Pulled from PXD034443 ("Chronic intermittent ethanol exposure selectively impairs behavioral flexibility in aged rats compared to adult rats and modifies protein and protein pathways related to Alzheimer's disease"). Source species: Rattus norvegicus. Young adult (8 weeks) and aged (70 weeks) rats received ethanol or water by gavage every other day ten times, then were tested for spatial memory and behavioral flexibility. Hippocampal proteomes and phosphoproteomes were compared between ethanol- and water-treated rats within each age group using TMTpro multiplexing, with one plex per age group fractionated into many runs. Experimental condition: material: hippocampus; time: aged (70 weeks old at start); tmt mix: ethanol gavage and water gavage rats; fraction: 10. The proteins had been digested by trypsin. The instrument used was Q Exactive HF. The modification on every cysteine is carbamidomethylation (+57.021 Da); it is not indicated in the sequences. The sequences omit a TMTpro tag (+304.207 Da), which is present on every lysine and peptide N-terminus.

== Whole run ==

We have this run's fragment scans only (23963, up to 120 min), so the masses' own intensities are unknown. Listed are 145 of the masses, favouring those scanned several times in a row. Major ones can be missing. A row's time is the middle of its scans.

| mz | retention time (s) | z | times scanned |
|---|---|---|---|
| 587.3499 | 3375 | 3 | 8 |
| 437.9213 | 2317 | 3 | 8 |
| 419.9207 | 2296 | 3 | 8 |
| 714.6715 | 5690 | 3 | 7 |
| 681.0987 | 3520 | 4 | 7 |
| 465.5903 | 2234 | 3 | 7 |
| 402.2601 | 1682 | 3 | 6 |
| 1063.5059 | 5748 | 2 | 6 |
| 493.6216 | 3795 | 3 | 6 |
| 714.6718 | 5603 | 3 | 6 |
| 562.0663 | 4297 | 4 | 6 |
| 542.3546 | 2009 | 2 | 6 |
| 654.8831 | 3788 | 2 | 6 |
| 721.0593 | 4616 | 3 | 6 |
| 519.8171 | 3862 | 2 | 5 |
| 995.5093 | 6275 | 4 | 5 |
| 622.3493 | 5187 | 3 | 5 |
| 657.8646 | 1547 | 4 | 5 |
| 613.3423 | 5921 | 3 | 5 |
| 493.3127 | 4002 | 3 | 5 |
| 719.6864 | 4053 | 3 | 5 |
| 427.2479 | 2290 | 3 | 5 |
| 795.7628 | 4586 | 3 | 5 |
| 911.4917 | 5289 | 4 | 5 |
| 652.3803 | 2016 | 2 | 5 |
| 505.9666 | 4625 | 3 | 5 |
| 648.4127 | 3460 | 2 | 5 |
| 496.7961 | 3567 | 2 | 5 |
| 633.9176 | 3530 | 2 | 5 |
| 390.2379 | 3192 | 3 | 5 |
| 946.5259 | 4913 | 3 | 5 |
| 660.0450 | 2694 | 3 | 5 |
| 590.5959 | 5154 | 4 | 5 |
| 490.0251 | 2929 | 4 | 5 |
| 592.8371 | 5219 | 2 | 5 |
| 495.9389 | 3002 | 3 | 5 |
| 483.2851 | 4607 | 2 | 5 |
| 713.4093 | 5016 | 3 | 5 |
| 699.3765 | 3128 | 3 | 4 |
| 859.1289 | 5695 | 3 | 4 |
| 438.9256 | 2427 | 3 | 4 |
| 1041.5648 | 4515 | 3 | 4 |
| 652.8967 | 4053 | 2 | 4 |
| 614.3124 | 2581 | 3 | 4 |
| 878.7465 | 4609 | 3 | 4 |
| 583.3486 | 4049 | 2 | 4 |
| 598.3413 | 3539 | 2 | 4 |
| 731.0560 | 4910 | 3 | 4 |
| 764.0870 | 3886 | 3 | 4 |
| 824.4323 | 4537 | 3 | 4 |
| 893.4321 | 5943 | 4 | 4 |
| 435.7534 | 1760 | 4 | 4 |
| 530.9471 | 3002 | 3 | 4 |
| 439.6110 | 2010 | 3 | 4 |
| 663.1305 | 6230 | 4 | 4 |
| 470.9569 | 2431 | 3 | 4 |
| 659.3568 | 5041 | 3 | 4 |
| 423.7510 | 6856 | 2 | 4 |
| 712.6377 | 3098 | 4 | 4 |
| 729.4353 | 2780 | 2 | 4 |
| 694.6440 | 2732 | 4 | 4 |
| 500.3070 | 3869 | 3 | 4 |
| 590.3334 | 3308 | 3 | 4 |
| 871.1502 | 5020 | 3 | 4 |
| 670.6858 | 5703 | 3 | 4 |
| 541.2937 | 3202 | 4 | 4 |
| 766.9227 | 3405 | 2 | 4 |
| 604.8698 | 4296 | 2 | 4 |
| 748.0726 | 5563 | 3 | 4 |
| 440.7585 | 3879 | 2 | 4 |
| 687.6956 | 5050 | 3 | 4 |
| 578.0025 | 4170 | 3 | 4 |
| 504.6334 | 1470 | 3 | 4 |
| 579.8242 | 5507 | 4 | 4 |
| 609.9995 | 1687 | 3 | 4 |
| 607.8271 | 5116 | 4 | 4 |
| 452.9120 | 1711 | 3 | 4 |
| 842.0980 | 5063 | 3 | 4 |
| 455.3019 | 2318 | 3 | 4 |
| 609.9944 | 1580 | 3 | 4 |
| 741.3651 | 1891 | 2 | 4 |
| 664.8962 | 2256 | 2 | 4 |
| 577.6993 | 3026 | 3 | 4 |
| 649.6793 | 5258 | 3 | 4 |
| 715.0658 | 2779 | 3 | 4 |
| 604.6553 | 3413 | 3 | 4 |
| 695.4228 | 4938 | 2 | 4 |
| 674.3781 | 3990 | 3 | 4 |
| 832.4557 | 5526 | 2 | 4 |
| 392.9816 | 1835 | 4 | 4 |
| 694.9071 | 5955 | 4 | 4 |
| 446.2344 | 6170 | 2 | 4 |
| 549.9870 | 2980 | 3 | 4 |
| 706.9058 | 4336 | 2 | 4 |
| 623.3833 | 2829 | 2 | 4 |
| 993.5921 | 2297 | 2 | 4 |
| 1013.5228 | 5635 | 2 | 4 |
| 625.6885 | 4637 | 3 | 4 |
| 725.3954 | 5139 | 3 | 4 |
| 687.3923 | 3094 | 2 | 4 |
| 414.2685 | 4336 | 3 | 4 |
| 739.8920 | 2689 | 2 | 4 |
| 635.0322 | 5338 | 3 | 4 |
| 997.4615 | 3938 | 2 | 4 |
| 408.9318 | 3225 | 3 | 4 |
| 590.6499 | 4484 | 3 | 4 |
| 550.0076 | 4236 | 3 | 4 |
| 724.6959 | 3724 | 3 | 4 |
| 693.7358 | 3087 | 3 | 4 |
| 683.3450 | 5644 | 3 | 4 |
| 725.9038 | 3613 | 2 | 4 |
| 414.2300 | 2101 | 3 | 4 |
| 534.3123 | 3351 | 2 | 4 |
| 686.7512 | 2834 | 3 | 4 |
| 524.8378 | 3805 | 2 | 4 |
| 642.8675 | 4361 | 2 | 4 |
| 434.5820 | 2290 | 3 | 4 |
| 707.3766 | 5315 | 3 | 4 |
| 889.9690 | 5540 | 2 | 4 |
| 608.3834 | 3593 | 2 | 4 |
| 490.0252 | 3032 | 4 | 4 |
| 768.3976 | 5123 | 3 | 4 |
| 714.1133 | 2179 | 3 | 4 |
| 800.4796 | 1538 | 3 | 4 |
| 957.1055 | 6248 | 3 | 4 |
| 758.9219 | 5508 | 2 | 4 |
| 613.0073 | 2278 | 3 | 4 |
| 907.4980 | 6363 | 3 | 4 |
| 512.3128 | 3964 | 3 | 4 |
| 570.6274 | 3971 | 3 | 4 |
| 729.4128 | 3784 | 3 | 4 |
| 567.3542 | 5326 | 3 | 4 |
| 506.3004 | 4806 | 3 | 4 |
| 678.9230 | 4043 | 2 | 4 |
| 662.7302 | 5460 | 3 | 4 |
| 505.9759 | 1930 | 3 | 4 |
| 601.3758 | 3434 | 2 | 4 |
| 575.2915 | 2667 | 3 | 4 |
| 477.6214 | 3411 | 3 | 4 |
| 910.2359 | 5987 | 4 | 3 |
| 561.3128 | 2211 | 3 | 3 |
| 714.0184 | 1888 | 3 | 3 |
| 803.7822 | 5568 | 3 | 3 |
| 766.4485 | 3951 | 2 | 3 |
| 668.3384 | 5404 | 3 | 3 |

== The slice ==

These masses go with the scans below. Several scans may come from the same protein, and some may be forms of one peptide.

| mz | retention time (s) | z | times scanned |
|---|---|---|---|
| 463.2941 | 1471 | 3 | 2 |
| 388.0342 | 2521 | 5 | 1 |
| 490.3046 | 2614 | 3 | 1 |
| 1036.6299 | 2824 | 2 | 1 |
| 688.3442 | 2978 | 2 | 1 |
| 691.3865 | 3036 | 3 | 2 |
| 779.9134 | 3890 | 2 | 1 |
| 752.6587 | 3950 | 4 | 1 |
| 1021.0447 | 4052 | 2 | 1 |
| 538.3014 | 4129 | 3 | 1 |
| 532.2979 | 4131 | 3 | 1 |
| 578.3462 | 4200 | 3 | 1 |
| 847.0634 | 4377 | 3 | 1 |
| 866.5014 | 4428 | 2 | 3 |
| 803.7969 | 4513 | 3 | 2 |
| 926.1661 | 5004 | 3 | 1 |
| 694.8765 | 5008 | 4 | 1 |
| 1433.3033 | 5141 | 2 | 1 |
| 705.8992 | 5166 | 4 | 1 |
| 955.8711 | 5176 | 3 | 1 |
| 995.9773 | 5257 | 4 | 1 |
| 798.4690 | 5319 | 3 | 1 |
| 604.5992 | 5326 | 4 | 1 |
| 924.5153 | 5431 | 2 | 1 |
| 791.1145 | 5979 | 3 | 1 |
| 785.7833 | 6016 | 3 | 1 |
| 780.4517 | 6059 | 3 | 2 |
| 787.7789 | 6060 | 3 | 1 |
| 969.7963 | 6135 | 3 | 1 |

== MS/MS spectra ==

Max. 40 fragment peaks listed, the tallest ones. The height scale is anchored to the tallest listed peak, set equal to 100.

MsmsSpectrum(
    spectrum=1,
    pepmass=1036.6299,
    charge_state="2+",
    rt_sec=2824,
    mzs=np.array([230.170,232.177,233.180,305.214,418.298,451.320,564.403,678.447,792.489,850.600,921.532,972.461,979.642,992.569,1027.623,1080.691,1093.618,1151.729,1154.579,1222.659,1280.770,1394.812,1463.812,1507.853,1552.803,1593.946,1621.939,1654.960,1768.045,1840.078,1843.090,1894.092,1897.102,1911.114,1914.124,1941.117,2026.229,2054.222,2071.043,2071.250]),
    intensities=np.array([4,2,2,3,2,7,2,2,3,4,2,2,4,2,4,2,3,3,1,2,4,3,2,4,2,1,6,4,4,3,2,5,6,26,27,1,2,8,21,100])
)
Call: LKETAENNLK
Posterior probability: 0.99
Peak assignments: 305.214 intact tag, 418.298 b1, 451.320 y1, 564.403 y2, 678.447 y3, 792.489 y4, 850.600 b2, 921.532 y5, 979.642 b3, 992.569 y6, 1027.623 precursor-H2O 2+, 1080.691 b4, 1093.618 y7, 1151.729 b5, 1222.659 y8, 1280.770 b6, 1394.812 b7, 1593.946 a9, 1621.939 b9, 1654.960 y9

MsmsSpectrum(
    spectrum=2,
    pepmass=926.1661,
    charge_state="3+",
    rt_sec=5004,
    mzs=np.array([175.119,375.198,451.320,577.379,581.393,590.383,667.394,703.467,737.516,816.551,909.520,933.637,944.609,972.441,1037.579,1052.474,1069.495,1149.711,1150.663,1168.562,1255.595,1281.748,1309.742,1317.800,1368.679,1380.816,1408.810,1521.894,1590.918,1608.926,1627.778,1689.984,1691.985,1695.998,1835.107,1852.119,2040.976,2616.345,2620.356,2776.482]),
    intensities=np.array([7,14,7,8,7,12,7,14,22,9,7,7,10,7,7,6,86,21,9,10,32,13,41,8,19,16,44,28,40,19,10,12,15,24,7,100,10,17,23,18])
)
Call: KPVTDCVISVPSFFTDAER
Posterior probability: 0.99
Peak assignments: 175.119 y1, 375.198 y3, 737.516 b1, 816.551 b2-H2O, 933.637 b3, 972.441 y8, 1052.474 y9-NH3, 1069.495 y9, 1149.711 b5, 1168.562 y10, 1255.595 y11, 1281.748 a6, 1309.742 b6, 1368.679 y12, 1380.816 a7, 1408.810 b7, 1521.894 b8, 1590.918 b9-H2O, 1608.926 b9, 1627.778 y14, 1689.984 b10-H2O, 2776.482 precursor

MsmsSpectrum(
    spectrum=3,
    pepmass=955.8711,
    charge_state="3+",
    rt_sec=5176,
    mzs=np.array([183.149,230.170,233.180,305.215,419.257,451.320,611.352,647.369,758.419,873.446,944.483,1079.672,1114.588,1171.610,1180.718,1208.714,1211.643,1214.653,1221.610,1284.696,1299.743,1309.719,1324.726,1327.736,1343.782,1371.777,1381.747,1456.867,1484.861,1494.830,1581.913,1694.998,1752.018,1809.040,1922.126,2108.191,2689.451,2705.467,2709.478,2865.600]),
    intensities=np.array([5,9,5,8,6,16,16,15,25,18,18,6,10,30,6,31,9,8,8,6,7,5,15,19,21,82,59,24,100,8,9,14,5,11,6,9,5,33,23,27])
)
Call: NLDKEYLPIGGLADFCK
Posterior probability: 0.99
Peak assignments: 305.215 intact tag, 419.257 b1, 451.320 y1, 611.352 y2, 647.369 b3, 758.419 y3, 873.446 y4, 944.483 y5, 1079.672 b4, 1114.588 y7, 1171.610 y8, 1180.718 a5, 1208.714 b5, 1284.696 y9, 1343.782 a6, 1371.777 b6, 1381.747 y10, 1456.867 a7, 1484.861 b7, 1494.830 y11, 1581.913 b8, 1694.998 b9, 1752.018 b10, 1809.040 b11, 1922.126 b12, 2108.191 b14, 2865.600 precursor

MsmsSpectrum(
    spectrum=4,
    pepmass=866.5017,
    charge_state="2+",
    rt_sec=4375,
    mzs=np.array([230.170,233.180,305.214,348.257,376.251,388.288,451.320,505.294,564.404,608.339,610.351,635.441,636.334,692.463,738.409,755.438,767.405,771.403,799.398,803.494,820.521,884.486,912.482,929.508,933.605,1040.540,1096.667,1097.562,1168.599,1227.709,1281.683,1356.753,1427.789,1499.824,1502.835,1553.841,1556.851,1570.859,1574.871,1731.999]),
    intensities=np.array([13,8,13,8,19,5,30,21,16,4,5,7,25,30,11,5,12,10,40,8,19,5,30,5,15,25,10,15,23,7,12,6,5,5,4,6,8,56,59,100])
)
Call: AEMYLQGALK
Posterior probability: 0.99
Peak assignments: 305.214 intact tag, 348.257 a1, 376.251 b1, 451.320 y1, 505.294 b2, 564.404 y2, 608.339 a3, 635.441 y3, 636.334 b3, 692.463 y4, 771.403 a4, 799.398 b4, 803.494 y5-NH3, 820.521 y5, 884.486 a5, 912.482 b5, 933.605 y6, 1040.540 b6, 1096.667 y7, 1097.562 b7, 1168.599 b8, 1227.709 y8, 1281.683 b9, 1356.753 y9, 1731.999 precursor

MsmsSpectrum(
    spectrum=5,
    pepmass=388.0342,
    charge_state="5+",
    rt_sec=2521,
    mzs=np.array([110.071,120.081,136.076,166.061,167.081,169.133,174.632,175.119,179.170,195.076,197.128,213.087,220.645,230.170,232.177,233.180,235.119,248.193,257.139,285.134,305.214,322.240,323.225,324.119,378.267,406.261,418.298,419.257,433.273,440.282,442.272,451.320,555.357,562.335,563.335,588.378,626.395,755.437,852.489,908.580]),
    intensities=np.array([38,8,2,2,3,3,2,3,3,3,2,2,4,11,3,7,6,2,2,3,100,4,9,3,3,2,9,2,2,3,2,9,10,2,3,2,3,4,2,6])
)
Call: IHAEPVIHFHK
Posterior probability: 0.99
Peak assignments: 110.071 imm. H, 120.081 imm. F, 305.214 intact tag, 418.298 b1, 451.320 y1, 555.357 b2, 588.378 y2, 626.395 b3, 755.437 b4, 852.489 b5

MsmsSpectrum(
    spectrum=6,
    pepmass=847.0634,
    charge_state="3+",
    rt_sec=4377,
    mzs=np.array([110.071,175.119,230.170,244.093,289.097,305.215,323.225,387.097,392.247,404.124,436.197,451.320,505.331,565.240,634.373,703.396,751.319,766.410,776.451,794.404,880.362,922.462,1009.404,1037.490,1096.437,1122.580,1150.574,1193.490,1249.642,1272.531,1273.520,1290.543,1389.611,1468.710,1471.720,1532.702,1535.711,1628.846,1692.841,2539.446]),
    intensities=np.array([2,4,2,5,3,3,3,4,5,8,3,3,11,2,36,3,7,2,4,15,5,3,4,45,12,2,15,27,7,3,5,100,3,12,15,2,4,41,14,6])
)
Call: SLECQDLVPPSEEWETCR
Posterior probability: 0.99
Peak assignments: 175.119 y1, 244.093 QD internal, 289.097 CQ internal, 305.215 intact tag, 392.247 b1, 404.124 CQD internal, 436.197 y3, 505.331 b2, 565.240 y4, 634.373 b3, 751.319 y5, 766.410 a4, 794.404 b4, 880.362 y6, 922.462 b5, 1009.404 y7, 1037.490 b6, 1096.437 y8, 1122.580 a7, 1150.574 b7, 1193.490 y9, 1249.642 b8, 1272.531 y10-H2O, 1273.520 y10-NH3, 1290.543 y10, 1389.611 y11

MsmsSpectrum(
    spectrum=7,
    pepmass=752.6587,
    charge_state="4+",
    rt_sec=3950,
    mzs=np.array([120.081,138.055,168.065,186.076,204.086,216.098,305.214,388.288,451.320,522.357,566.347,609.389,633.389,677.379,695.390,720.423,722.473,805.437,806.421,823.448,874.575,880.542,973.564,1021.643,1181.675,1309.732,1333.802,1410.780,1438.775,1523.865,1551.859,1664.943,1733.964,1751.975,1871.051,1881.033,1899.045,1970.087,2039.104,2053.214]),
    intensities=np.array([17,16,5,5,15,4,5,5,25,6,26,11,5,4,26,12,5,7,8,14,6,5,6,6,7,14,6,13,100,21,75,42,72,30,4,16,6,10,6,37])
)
Call: KHFCQEILSFASQQEDK
Posterior probability: 0.99
Peak assignments: 120.081 imm. F, 216.098 SQ internal, 305.214 intact tag, 451.320 y1, 566.347 y2, 677.379 y3-H2O, 695.390 y3, 805.437 y4-H2O, 806.421 y4-NH3, 823.448 y4, 874.575 b2, 1021.643 b3, 1181.675 b4, 1309.732 b5, 1410.780 a6, 1438.775 b6, 1523.865 a7, 1551.859 b7, 1664.943 b8, 1733.964 b9-H2O, 1751.975 b9, 1871.051 a10, 1881.033 b10-H2O, 1899.045 b10, 1970.087 b11, 2039.104 b12-H2O

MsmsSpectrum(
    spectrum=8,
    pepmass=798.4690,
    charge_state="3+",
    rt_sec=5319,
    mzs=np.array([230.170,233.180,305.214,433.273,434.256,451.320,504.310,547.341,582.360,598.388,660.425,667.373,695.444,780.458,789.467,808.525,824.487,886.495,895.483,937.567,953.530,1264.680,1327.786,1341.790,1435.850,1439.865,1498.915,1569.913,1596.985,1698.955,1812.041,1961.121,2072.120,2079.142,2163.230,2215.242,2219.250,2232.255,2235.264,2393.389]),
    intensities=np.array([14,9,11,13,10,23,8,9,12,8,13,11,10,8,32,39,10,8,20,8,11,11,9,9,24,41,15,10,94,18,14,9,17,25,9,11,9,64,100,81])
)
Call: QAYIDKLEELMK
Posterior probability: 0.99
Peak assignments: 305.214 intact tag, 433.273 b1, 451.320 y1, 504.310 b2, 582.360 y2, 667.373 b3, 695.444 y3, 780.458 b4, 824.487 y4, 895.483 b5, 953.530 y5, 1327.786 b6, 1498.915 y7, 1569.913 b8, 1698.955 b9, 1812.041 b10, 1961.121 y11, 2393.389 precursor

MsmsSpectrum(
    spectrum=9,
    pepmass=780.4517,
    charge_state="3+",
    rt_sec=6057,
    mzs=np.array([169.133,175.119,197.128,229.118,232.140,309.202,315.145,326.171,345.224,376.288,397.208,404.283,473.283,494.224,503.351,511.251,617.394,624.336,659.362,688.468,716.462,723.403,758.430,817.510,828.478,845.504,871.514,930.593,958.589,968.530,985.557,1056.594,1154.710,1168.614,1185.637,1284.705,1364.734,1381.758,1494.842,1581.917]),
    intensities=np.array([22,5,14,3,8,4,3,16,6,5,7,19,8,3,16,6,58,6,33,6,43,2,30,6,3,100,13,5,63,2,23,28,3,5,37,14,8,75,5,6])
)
Call: VVNVELPVEANLVWQLGR
Posterior probability: 0.99
Peak assignments: 169.133 PV-CO internal, 175.119 y1, 197.128 PV internal, 229.118 VE internal, 232.140 y2, 315.145 WQ internal, 326.171 PVE internal, 345.224 y3, 376.288 a1, 397.208 PVEA internal, 404.283 b1, 473.283 y4, 503.351 b2, 511.251 PVEAN internal, 617.394 b3, 624.336 PVEANL internal, 659.362 y5, 688.468 a4, 716.462 b4, 758.430 y6, 817.510 a5, 828.478 b5-NH3, 845.504 b5, 871.514 y7, 930.593 a6, 958.589 b6, 968.530 y17 2+, 985.557 y8, 1056.594 y9, 1154.710 b8, 1168.614 y10-NH3, 1185.637 y10, 1284.705 y11, 1364.734 y12-NH3, 1381.758 y12, 1494.842 y13, 1581.917 b12

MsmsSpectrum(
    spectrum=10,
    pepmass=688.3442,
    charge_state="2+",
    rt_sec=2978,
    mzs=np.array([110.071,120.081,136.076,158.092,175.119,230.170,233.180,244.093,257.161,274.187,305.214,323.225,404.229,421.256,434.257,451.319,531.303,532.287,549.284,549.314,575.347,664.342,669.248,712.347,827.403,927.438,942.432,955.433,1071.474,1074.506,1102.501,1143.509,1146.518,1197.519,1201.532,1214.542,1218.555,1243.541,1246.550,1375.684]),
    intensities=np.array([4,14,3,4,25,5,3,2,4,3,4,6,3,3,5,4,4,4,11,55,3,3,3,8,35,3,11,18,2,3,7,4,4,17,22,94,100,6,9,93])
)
Call: EDYDQFVR
Posterior probability: 0.99
Peak assignments: 120.081 imm. F, 136.076 imm. Y, 158.092 y1-NH3, 175.119 y1, 257.161 y2-NH3, 274.187 y2, 305.214 intact tag, 404.229 y3-NH3, 421.256 y3, 434.257 b1, 531.303 y4-H2O, 532.287 y4-NH3, 549.284 b2, 549.314 y4, 664.342 y5, 712.347 b3, 827.403 y6, 927.438 a5, 942.432 y7, 955.433 b5, 1074.506 a6, 1102.501 b6, 1375.684 precursor

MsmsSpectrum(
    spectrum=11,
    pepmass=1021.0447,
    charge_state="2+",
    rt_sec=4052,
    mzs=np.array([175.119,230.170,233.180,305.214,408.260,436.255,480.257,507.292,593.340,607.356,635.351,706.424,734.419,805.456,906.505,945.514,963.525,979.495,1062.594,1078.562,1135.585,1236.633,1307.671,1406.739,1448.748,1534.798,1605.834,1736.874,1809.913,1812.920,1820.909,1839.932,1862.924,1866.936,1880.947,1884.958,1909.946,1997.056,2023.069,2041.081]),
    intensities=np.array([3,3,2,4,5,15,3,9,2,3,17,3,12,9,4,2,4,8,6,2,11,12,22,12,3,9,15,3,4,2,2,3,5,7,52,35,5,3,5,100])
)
Call: MAQVATGVGSNQITFGR
Posterior probability: 0.99
Peak assignments: 175.119 y1, 305.214 intact tag, 408.260 a1, 436.255 b1, 480.257 y4, 507.292 b2, 593.340 y5, 607.356 a3, 635.351 b3, 706.424 a4, 734.419 b4, 805.456 b5, 906.505 b6, 945.514 b7-H2O, 963.525 b7, 979.495 y9, 1062.594 b8, 1078.562 y10, 1135.585 y11, 1236.633 y12, 1307.671 y13, 1406.739 y14, 1448.748 b12, 1534.798 y15, 1605.834 y16, 2041.081 precursor

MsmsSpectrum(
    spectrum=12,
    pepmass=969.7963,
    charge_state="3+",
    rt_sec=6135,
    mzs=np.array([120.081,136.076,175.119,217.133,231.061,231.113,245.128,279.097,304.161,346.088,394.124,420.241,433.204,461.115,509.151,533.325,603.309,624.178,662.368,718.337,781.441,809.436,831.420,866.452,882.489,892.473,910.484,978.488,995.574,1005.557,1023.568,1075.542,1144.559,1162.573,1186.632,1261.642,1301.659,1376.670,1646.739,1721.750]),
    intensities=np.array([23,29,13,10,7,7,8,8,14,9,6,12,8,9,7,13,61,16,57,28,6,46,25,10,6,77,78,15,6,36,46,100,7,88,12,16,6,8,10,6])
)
Call: DLEFTIYDDDDVSPFLDGLEER
Posterior probability: 0.99
Peak assignments: 120.081 imm. F, 136.076 imm. Y, 175.119 y1, 217.133 PF-CO internal, 231.061 DD internal, 245.128 PF internal, 279.097 YD internal, 304.161 y2, 346.088 DDD internal, 394.124 YDD internal, 420.241 b1, 433.204 y3, 461.115 DDDD internal, 509.151 YDDD internal, 533.325 b2, 603.309 y5, 662.368 b3, 718.337 y6, 781.441 a4, 809.436 b4, 831.420 y7, 882.489 a5, 892.473 b5-H2O, 910.484 b5, 978.488 y8, 995.574 a6, 1005.557 b6-H2O, 1023.568 b6, 1075.542 y9, 1144.559 y10-H2O, 1162.573 y10, 1186.632 b7, 1261.642 y11, 1301.659 b8, 1376.670 y12, 1646.739 b11, 1721.750 y15

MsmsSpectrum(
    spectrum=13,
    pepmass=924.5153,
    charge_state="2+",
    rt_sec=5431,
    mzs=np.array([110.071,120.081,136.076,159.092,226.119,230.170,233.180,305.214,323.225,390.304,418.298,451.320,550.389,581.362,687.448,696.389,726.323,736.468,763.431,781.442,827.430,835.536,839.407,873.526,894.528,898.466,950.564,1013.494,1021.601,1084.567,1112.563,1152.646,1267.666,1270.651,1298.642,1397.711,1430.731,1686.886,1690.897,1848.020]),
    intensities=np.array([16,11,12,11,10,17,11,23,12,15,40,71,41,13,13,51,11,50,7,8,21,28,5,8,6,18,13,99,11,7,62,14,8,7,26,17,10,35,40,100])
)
Call: LYDMADVWVK
Posterior probability: 0.99
Peak assignments: 136.076 imm. Y, 159.092 imm. W, 305.214 intact tag, 390.304 a1, 418.298 b1, 451.320 y1, 550.389 y2, 581.362 b2, 696.389 b3, 736.468 y3, 827.430 b4, 835.536 y4, 898.466 b5, 950.564 y5, 1013.494 b6, 1021.601 y6, 1084.567 a7, 1112.563 b7, 1152.646 y7, 1267.666 y8, 1270.651 a8, 1298.642 b8, 1397.711 b9, 1430.731 y9, 1848.020 precursor

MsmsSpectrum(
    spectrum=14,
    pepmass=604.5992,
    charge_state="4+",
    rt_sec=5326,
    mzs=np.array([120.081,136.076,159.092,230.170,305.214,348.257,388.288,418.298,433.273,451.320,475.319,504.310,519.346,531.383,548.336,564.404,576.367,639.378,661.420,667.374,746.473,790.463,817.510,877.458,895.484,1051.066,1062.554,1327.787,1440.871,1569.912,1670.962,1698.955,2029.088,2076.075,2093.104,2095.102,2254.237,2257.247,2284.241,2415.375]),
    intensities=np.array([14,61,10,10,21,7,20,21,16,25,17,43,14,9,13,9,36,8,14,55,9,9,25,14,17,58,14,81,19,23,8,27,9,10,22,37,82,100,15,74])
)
Relative to scan 8, this peptide measures about 21.98 Da heavier. Shared peaks include scan 8's b1, b2, b3, b5, b6, b8 and y1.
Call: QAYIDKLEELMK, carrying a sodium ion in place of a proton (+21.982 Da) at an undetermined site
Posterior probability: 0.90
Peak assignments: 136.076 imm. Y, 305.214 intact tag, 433.273 b1, 451.320 y1, 504.310 b2, 639.378 a3, 661.420 IDK internal, 667.374 b3, 790.463 DKLE internal, 895.484 b5, 1327.787 b6, 1440.871 b7, 1569.912 b8, 2415.375 precursor

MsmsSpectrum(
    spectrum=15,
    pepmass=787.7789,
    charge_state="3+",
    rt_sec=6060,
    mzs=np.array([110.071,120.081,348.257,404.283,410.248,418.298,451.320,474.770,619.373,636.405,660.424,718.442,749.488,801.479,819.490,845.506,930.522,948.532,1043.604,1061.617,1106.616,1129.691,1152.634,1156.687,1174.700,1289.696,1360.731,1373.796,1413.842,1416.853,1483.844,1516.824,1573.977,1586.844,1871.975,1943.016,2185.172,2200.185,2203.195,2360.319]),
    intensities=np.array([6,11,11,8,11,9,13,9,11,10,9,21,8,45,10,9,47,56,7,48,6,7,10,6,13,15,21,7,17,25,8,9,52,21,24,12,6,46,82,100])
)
Call: RVVACQADRYALMAK with an M+1 precursor
Posterior probability: 0.25
Also possible: VVNVELPVEANLVWQLGR plus a sodium ion in place of a proton (+21.982 Da), site not determined [0.15]
Different peptides fit this precursor.
Peak assignments for the leading candidate: 451.320 y1, 1156.687 y7, 1360.731 b9, 2360.319 precursor

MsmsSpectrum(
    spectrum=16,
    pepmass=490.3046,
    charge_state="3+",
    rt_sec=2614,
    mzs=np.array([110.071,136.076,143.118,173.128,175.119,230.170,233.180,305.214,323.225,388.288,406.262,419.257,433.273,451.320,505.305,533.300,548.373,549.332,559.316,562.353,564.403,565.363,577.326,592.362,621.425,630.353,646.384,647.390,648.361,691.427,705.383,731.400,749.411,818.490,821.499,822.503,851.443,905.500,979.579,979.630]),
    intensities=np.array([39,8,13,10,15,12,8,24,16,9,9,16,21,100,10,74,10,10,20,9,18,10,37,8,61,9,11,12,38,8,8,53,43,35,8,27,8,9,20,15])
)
Call: QGSATVGLK
Posterior probability: 0.99
Peak assignments: 305.214 intact tag, 433.273 b1, 451.320 y1, 549.332 a3, 559.316 b3-H2O, 564.403 y2, 577.326 b3, 621.425 y3, 630.353 b4-H2O, 648.361 b4, 731.400 b5-H2O, 749.411 b5, 905.500 b7

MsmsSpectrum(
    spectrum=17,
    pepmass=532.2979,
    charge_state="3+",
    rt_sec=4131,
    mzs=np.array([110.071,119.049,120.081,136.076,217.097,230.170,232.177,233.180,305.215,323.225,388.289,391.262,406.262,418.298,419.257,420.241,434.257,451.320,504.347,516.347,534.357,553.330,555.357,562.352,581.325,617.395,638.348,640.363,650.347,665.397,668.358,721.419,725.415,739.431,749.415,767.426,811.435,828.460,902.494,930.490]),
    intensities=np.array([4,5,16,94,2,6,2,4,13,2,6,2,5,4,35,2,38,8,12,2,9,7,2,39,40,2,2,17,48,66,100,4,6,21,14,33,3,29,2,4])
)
Call: EFSVYMT[Dehydrated]K
Posterior probability: 0.90
Peak assignments: 120.081 imm. F, 136.076 imm. Y, 305.215 intact tag, 406.262 a1, 434.257 b1, 451.320 y1, 516.347 y2-H2O, 534.357 y2, 553.330 a2, 581.325 b2, 640.363 a3, 650.347 b3-H2O, 665.397 y3, 668.358 b3, 739.431 a4, 749.415 b4-H2O, 767.426 b4, 811.435 y4-NH3, 828.460 y4, 902.494 a5, 930.490 b5

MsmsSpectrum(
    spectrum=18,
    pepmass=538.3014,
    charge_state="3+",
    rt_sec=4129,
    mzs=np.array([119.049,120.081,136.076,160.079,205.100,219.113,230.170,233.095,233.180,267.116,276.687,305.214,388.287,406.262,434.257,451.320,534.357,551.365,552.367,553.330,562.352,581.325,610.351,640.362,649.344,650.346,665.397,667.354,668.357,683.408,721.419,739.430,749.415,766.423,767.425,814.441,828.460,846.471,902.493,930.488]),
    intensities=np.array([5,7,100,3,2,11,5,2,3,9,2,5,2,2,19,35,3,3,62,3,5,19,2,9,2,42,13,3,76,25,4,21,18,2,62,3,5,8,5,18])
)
Against scan 17, the neutral mass is about 18.01 Da heavier. Recurring here: that scan's b1, b2, b3, b4, b5 and y1. Shifted by that mass: that scan's y2 to 552.367, y3 to 683.408, y4 to 846.471.
Call: EFSVYMTK
Posterior probability: 0.99
Peak assignments: 120.081 imm. F, 136.076 imm. Y, 205.100 MT-CO internal, 233.095 MT internal, 276.687 y2 2+, 305.214 intact tag, 406.262 a1, 434.257 b1, 451.320 y1, 534.357 y2-H2O, 552.367 y2, 553.330 a2, 581.325 b2, 640.362 a3, 650.346 b3-H2O, 665.397 y3-H2O, 668.357 b3, 683.408 y3, 739.430 a4, 749.415 b4-H2O, 767.425 b4, 828.460 y4-H2O, 846.471 y4, 902.493 a5, 930.488 b5

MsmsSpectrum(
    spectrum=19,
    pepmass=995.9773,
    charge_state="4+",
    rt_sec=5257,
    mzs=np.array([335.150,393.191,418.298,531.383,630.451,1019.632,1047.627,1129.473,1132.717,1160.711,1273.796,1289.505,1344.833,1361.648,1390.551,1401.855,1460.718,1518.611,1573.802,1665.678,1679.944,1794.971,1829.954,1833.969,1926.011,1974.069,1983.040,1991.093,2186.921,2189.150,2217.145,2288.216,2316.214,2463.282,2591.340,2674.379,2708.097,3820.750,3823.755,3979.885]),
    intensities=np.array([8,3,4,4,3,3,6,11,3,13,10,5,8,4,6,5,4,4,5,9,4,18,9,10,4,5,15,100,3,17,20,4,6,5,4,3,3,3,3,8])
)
Call: RPYGVGLLIAGYDDMGPHVFQTCPSANYFDCR
Posterior probability: 0.99
Peak assignments: 335.150 y2, 1019.632 a7, 1047.627 b7, 1129.473 y9, 1132.717 a8, 1160.711 b8, 1273.796 b9, 1289.505 y10, 1344.833 b10, 1390.551 y11, 1401.855 b11, 1518.611 y12, 1665.678 y13, 1679.944 b13, 1794.971 b14, 1926.011 b15, 1983.040 b16, 2186.921 y18, 2189.150 a18, 2217.145 b18, 2288.216 a19, 2316.214 b19, 2463.282 b20, 2591.340 b21, 2674.379 b22-H2O, 2708.097 y23

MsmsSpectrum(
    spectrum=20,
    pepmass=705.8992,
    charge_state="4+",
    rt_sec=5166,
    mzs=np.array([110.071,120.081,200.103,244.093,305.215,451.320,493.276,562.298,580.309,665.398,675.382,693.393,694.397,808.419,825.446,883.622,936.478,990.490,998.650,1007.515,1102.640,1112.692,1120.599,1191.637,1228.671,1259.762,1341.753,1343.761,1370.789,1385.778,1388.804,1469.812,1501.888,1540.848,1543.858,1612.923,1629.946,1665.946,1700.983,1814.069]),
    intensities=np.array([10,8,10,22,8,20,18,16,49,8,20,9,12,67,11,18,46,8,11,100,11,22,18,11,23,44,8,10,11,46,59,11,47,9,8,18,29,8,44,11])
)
Call: GMSIDQALAQLEFNDKK
Posterior probability: 0.99
Peak assignments: 120.081 imm. F, 200.103 QA internal, 244.093 DQ internal, 305.215 intact tag, 451.320 y1, 493.276 b2, 562.298 b3-H2O, 580.309 b3, 665.398 a4, 675.382 b4-H2O, 693.393 b4, 808.419 b5, 883.622 y2, 936.478 b6, 990.490 b7-NH3, 998.650 y3, 1007.515 b7, 1112.692 y4, 1120.599 b8, 1191.637 b9, 1259.762 y5, 1370.789 y6-H2O, 1388.804 y6, 1501.888 y7, 1612.923 y8-NH3, 1629.946 y8, 1700.983 y9, 1814.069 y10

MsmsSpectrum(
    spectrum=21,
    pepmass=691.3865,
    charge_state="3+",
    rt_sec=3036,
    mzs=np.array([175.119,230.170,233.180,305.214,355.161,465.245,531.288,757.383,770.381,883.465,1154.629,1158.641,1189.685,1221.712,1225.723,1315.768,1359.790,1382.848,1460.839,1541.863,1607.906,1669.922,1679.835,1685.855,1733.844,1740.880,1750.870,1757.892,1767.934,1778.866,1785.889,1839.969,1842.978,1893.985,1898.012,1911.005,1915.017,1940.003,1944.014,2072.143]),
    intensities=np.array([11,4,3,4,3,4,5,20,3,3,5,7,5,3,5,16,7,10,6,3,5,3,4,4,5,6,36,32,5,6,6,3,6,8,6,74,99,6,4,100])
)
Call: CFTGLKPEQVER
Posterior probability: 0.99
Peak assignments: 175.119 y1, 305.214 intact tag, 465.245 b1, 531.288 y4, 757.383 y6, 770.381 b4, 883.465 b5, 1189.685 y7, 1315.768 b6, 1359.790 y9, 1460.839 y10, 1541.863 b8, 1607.906 y11, 1669.922 b9, 2072.143 precursor

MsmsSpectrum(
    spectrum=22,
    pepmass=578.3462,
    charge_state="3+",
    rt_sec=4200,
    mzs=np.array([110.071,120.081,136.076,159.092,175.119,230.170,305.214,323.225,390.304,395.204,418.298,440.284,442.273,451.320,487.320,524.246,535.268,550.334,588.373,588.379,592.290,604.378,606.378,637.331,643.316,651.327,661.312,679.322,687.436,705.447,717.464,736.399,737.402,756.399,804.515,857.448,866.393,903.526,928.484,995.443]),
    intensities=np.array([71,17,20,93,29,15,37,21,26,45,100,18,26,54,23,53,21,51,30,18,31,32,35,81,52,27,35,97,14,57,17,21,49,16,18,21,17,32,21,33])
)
Call: LWIEGIEHK
Posterior probability: 0.99
Peak assignments: 110.071 imm. H, 159.092 imm. W, 305.214 intact tag, 390.304 a1, 418.298 b1, 451.320 y1, 588.379 y2, 604.378 b2, 717.464 b3, 903.526 b5
Likely also present: VTTVVATLGQGPER [z=3] - 175.119 y1, 606.378 b3, 643.316 y6, 705.447 b4, 756.399 y7, 804.515 b5, 857.448 y8, 928.484 y9

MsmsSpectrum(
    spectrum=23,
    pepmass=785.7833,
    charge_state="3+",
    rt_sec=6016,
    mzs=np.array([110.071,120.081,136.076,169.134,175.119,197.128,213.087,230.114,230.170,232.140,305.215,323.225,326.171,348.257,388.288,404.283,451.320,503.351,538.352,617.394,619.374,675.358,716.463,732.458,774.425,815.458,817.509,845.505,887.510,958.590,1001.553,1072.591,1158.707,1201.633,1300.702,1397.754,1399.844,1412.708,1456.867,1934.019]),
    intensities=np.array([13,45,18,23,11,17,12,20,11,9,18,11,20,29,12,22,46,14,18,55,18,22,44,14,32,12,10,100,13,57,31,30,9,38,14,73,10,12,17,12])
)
Against scan 9, this peptide measures about 15.99 Da heavier. Shared peaks include that scan's b1, b2, b3, b4, b5, b6, y1 and y2. Shifted by that mass: that scan's y5 to 675.358, y6 to 774.425, y7 to 887.510, y8 to 1001.553, y9 to 1072.591.
Call: VVNVELPVEANLVW[Oxidation]QLGR
Posterior probability: 0.70
Peak assignments: 169.134 PV-CO internal, 175.119 y1, 197.128 PV internal, 232.140 y2, 305.215 intact tag, 326.171 PVE internal, 404.283 b1, 503.351 b2, 617.394 b3, 675.358 y5, 716.463 b4, 774.425 y6, 817.509 a5, 845.505 b5, 887.510 y7, 958.590 b6, 1001.553 y8, 1072.591 y9, 1201.633 y10, 1300.702 y11, 1397.754 y12

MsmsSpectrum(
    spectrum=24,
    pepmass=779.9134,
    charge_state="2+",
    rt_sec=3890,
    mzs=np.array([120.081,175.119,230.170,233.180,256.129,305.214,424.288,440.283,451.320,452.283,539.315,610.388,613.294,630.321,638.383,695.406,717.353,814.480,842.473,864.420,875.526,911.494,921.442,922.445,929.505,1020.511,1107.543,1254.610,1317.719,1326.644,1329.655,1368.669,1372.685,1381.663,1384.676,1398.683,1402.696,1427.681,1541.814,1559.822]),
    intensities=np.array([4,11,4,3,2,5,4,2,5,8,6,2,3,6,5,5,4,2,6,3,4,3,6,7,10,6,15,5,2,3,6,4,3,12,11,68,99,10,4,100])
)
Call: FSVGFSPASAER
Posterior probability: 0.99
Peak assignments: 120.081 imm. F, 175.119 y1, 256.129 SPA internal, 305.214 intact tag, 424.288 a1, 452.283 b1, 539.315 b2, 610.388 a3, 613.294 y6-NH3, 630.321 y6, 638.383 b3, 695.406 b4, 717.353 y7, 814.480 a5, 842.473 b5, 864.420 y8, 911.494 b6-H2O, 921.442 y9, 922.445 y9 iso1, 929.505 b6, 1020.511 y10, 1107.543 y11

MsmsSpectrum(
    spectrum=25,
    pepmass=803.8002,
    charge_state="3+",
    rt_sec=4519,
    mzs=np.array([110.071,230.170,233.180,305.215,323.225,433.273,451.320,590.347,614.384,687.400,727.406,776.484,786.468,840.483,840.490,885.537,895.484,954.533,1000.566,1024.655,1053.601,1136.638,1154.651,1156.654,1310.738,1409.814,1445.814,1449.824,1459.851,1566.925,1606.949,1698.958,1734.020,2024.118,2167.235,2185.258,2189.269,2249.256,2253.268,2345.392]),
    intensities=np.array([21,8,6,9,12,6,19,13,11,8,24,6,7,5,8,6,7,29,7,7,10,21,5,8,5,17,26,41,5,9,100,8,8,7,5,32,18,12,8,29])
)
Relative to scan 8, the neutral mass is about 15.99 Da heavier. The peaks in common include scan 8's b1, b5, b9 and y1. Moved by the same mass: scan 8's y4 to 840.483.
Call: QAYIDKLEELM[Oxidation]K
Posterior probability: 0.90
Peak assignments: 305.215 intact tag, 433.273 b1, 451.320 y1, 776.484 y4-CH4SO, 840.483 y4, 895.484 b5, 1698.958 b9

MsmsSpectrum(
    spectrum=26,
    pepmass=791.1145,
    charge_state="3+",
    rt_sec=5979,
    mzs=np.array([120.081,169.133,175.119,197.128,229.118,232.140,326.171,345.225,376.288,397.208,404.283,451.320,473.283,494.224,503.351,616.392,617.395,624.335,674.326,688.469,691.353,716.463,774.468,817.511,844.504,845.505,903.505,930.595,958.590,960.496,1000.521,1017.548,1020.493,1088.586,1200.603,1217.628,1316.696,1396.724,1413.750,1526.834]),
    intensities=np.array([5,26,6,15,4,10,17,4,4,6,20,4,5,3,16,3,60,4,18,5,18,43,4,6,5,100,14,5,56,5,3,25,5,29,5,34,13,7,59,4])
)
Against scan 9, the neutral mass is about 31.99 Da heavier. The peaks in common include that scan's b3, b4, b5, b6, y1, y2, y3 and y4. Moved by the same mass: that scan's y5 to 691.353, y7 to 903.505, y8 to 1017.548, y9 to 1088.586, y10 to 1217.628.
Call: VVNVELPVEANLVW[Dioxidation]QLGR
Posterior probability: 0.90
Peak assignments: 169.133 PV-CO internal, 175.119 y1, 197.128 PV internal, 229.118 VE internal, 232.140 y2, 326.171 PVE internal, 345.225 y3, 376.288 a1, 397.208 PVEA internal, 404.283 b1, 473.283 y4, 503.351 b2, 617.395 b3, 624.335 PVEANL internal, 674.326 y5-NH3, 688.469 a4, 691.353 y5, 716.463 b4, 817.511 a5, 845.505 b5, 903.505 y7, 930.595 a6, 958.590 b6, 1000.521 y8-NH3, 1017.548 y8, 1088.586 y9, 1200.603 y10-NH3, 1217.628 y10, 1316.696 y11, 1396.724 y12-NH3, 1413.750 y12, 1526.834 y13

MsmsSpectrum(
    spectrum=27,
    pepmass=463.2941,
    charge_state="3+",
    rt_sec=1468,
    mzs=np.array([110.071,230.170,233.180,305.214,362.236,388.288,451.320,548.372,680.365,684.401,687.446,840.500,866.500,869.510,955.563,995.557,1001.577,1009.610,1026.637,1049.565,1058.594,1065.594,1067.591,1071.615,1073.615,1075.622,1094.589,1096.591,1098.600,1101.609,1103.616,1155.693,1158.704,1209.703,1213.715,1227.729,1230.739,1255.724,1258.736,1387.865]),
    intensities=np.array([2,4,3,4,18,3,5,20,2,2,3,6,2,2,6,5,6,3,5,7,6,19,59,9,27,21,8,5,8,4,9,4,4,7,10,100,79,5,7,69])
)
Call: GPPQRPK
Posterior probability: 0.90
Peak assignments: 305.214 intact tag, 362.236 b1, 451.320 y1, 548.372 y2, 684.401 b4, 687.446 y3-NH3, 840.500 b5, 1009.610 y6-NH3, 1026.637 y6, 1387.865 precursor

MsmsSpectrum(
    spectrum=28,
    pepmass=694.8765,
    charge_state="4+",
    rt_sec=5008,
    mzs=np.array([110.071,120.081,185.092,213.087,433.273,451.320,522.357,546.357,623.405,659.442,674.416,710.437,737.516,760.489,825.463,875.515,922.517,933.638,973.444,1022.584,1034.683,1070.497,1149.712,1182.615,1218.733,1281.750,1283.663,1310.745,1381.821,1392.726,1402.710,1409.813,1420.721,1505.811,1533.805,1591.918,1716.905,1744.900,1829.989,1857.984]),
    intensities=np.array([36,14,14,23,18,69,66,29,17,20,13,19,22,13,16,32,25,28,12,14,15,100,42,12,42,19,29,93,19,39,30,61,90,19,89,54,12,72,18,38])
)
The same neutral mass as scan 2, at another charge and at about the same time. Recurring here: scan 2's b1, b3 and b5.
Call: KPVTDCVISVPSFFTDAER
Posterior probability: 0.60
Peak assignments: 120.081 imm. F, 737.516 b1, 933.638 b3, 1034.683 b4, 1149.712 b5, 1591.918 b9-NH3

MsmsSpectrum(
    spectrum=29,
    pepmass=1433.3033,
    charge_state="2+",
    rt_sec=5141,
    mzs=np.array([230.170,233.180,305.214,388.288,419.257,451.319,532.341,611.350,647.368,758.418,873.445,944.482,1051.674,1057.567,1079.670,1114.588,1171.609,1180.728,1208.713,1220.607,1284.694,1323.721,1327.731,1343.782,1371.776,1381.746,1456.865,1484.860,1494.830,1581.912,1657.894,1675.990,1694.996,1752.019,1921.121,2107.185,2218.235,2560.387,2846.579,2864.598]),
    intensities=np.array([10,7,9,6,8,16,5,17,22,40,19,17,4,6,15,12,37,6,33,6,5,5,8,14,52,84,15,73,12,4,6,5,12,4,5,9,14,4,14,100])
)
Same neutral mass as scan 3, at another charge. Shared peaks include that scan's y3, y4, y5, y7, y8, y9, y10 and y11.
Call: NLDKEYLPIGGLADFCK
Posterior probability: 0.99
Peak assignments: 305.214 intact tag, 419.257 b1, 451.319 y1, 532.341 b2, 611.350 y2, 647.368 b3, 758.418 y3, 873.445 y4, 944.482 y5, 1051.674 a4, 1057.567 y6, 1079.670 b4, 1114.588 y7, 1171.609 y8, 1208.713 b5, 1284.694 y9, 1343.782 a6, 1371.776 b6, 1381.746 y10, 1456.865 a7, 1484.860 b7, 1494.830 y11, 1581.912 b8, 1657.894 y12, 1694.996 b9, 1752.019 b10

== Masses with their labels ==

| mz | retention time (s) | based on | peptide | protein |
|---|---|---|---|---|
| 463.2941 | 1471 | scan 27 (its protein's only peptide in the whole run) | GPPQRPK | Eif4b (rests on one peptide) |
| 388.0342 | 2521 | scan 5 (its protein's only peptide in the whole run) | IHAEPVIHFHK | Sbf2 (rests on one peptide) |
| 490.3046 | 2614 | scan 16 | QGSATVGLK | Psma1 |
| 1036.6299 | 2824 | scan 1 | LKETAENNLK | Hsph1 |
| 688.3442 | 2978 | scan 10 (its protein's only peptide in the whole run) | EDYDQFVR | Prickle2 (rests on one peptide) |
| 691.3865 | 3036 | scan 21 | CFTGLKPEQVER | Got2 |
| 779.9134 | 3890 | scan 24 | FSVGFSPASAER | Trappc10 |
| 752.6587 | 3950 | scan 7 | KHFCQEILSFASQQEDK | Trappc10 |
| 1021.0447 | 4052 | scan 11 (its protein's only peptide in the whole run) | MAQVATGVGSNQITFGR | Epn2 (rests on one peptide) |
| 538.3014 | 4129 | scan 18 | EFSVYMTK | Got2 |
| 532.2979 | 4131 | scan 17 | EFSVYMT[Dehydrated]K | Got2 |
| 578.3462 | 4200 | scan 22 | LWIEGIEHK | Exoc4 |
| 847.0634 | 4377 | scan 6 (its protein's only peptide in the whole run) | SLECQDLVPPSEEWETCR | Pdyn (rests on one peptide) |
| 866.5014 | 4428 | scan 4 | AEMYLQGALK | Trappc10 |
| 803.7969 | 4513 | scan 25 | QAYIDKLEELM[Oxidation]K | Hsph1 |
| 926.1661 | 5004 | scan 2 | KPVTDCVISVPSFFTDAER | Hsph1 |
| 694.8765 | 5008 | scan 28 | KPVTDCVISVPSFFTDAER (uncertain) | Hsph1, if the peptide is right |
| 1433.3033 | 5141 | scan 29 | NLDKEYLPIGGLADFCK | Got2 |
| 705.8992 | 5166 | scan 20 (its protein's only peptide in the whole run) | GMSIDQALAQLEFNDKK | Mrpl22 (rests on one peptide) |
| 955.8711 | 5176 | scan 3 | NLDKEYLPIGGLADFCK | Got2 |
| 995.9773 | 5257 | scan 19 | RPYGVGLLIAGYDDMGPHVFQTCPSANYFDCR | Psma1 |
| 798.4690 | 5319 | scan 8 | QAYIDKLEELMK | Hsph1 |
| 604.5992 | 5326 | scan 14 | QAYIDKLEELMK with a sodium ion in place of a proton (+21.982 Da) (unlocalised) | Hsph1 |
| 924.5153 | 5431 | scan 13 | LYDMADVWVK | Exoc4 |
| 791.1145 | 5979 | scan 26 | VVNVELPVEANLVW[Dioxidation]QLGR | Hsph1 |
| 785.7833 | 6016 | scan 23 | VVNVELPVEANLVW[Oxidation]QLGR (uncertain) | Hsph1, if the peptide is right |
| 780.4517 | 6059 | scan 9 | VVNVELPVEANLVWQLGR | Hsph1 |
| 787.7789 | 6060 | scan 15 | RVVACQADRYALMAK with an M+1 precursor (only a guess) | - |
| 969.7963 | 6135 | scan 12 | DLEFTIYDDDDVSPFLDGLEER | Psma1 |

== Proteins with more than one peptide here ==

- Scans 1, 2, 8, 9, 14, 25 and 26: 4 peptides of Heat shock protein 105 kDa (Hsph1, Q66HA8). These scans cover residues 125-153, 592-609 and 687-698 of its 858 residues. Scans 23 and 28 may belong here too.
- Scans 3, 17, 18, 21 and 29: 3 peptides of Aspartate aminotransferase, mitochondrial (Got2, P00507). These scans cover residues 91-107, 382-393 and 397-404 of its 430 residues.
- Scans 4, 7 and 24: 3 peptides of Trafficking protein particle complex subunit 10 (Trappc10, F1MAQ4). These scans cover residues 498-507, 557-573 and 1027-1038 of its 1259 residues.
- Scans 12, 16 and 19: 3 peptides of Proteasome subunit alpha type-1 (Psma1, P18420). These scans cover residues 31-39, 126-157 and 218-239 of its 263 residues.
- Scans 13 and 22: 2 peptides of Exocyst complex component 4 (Exoc4, Q62824). These scans cover residues 114-122 and 380-389 of its 975 residues.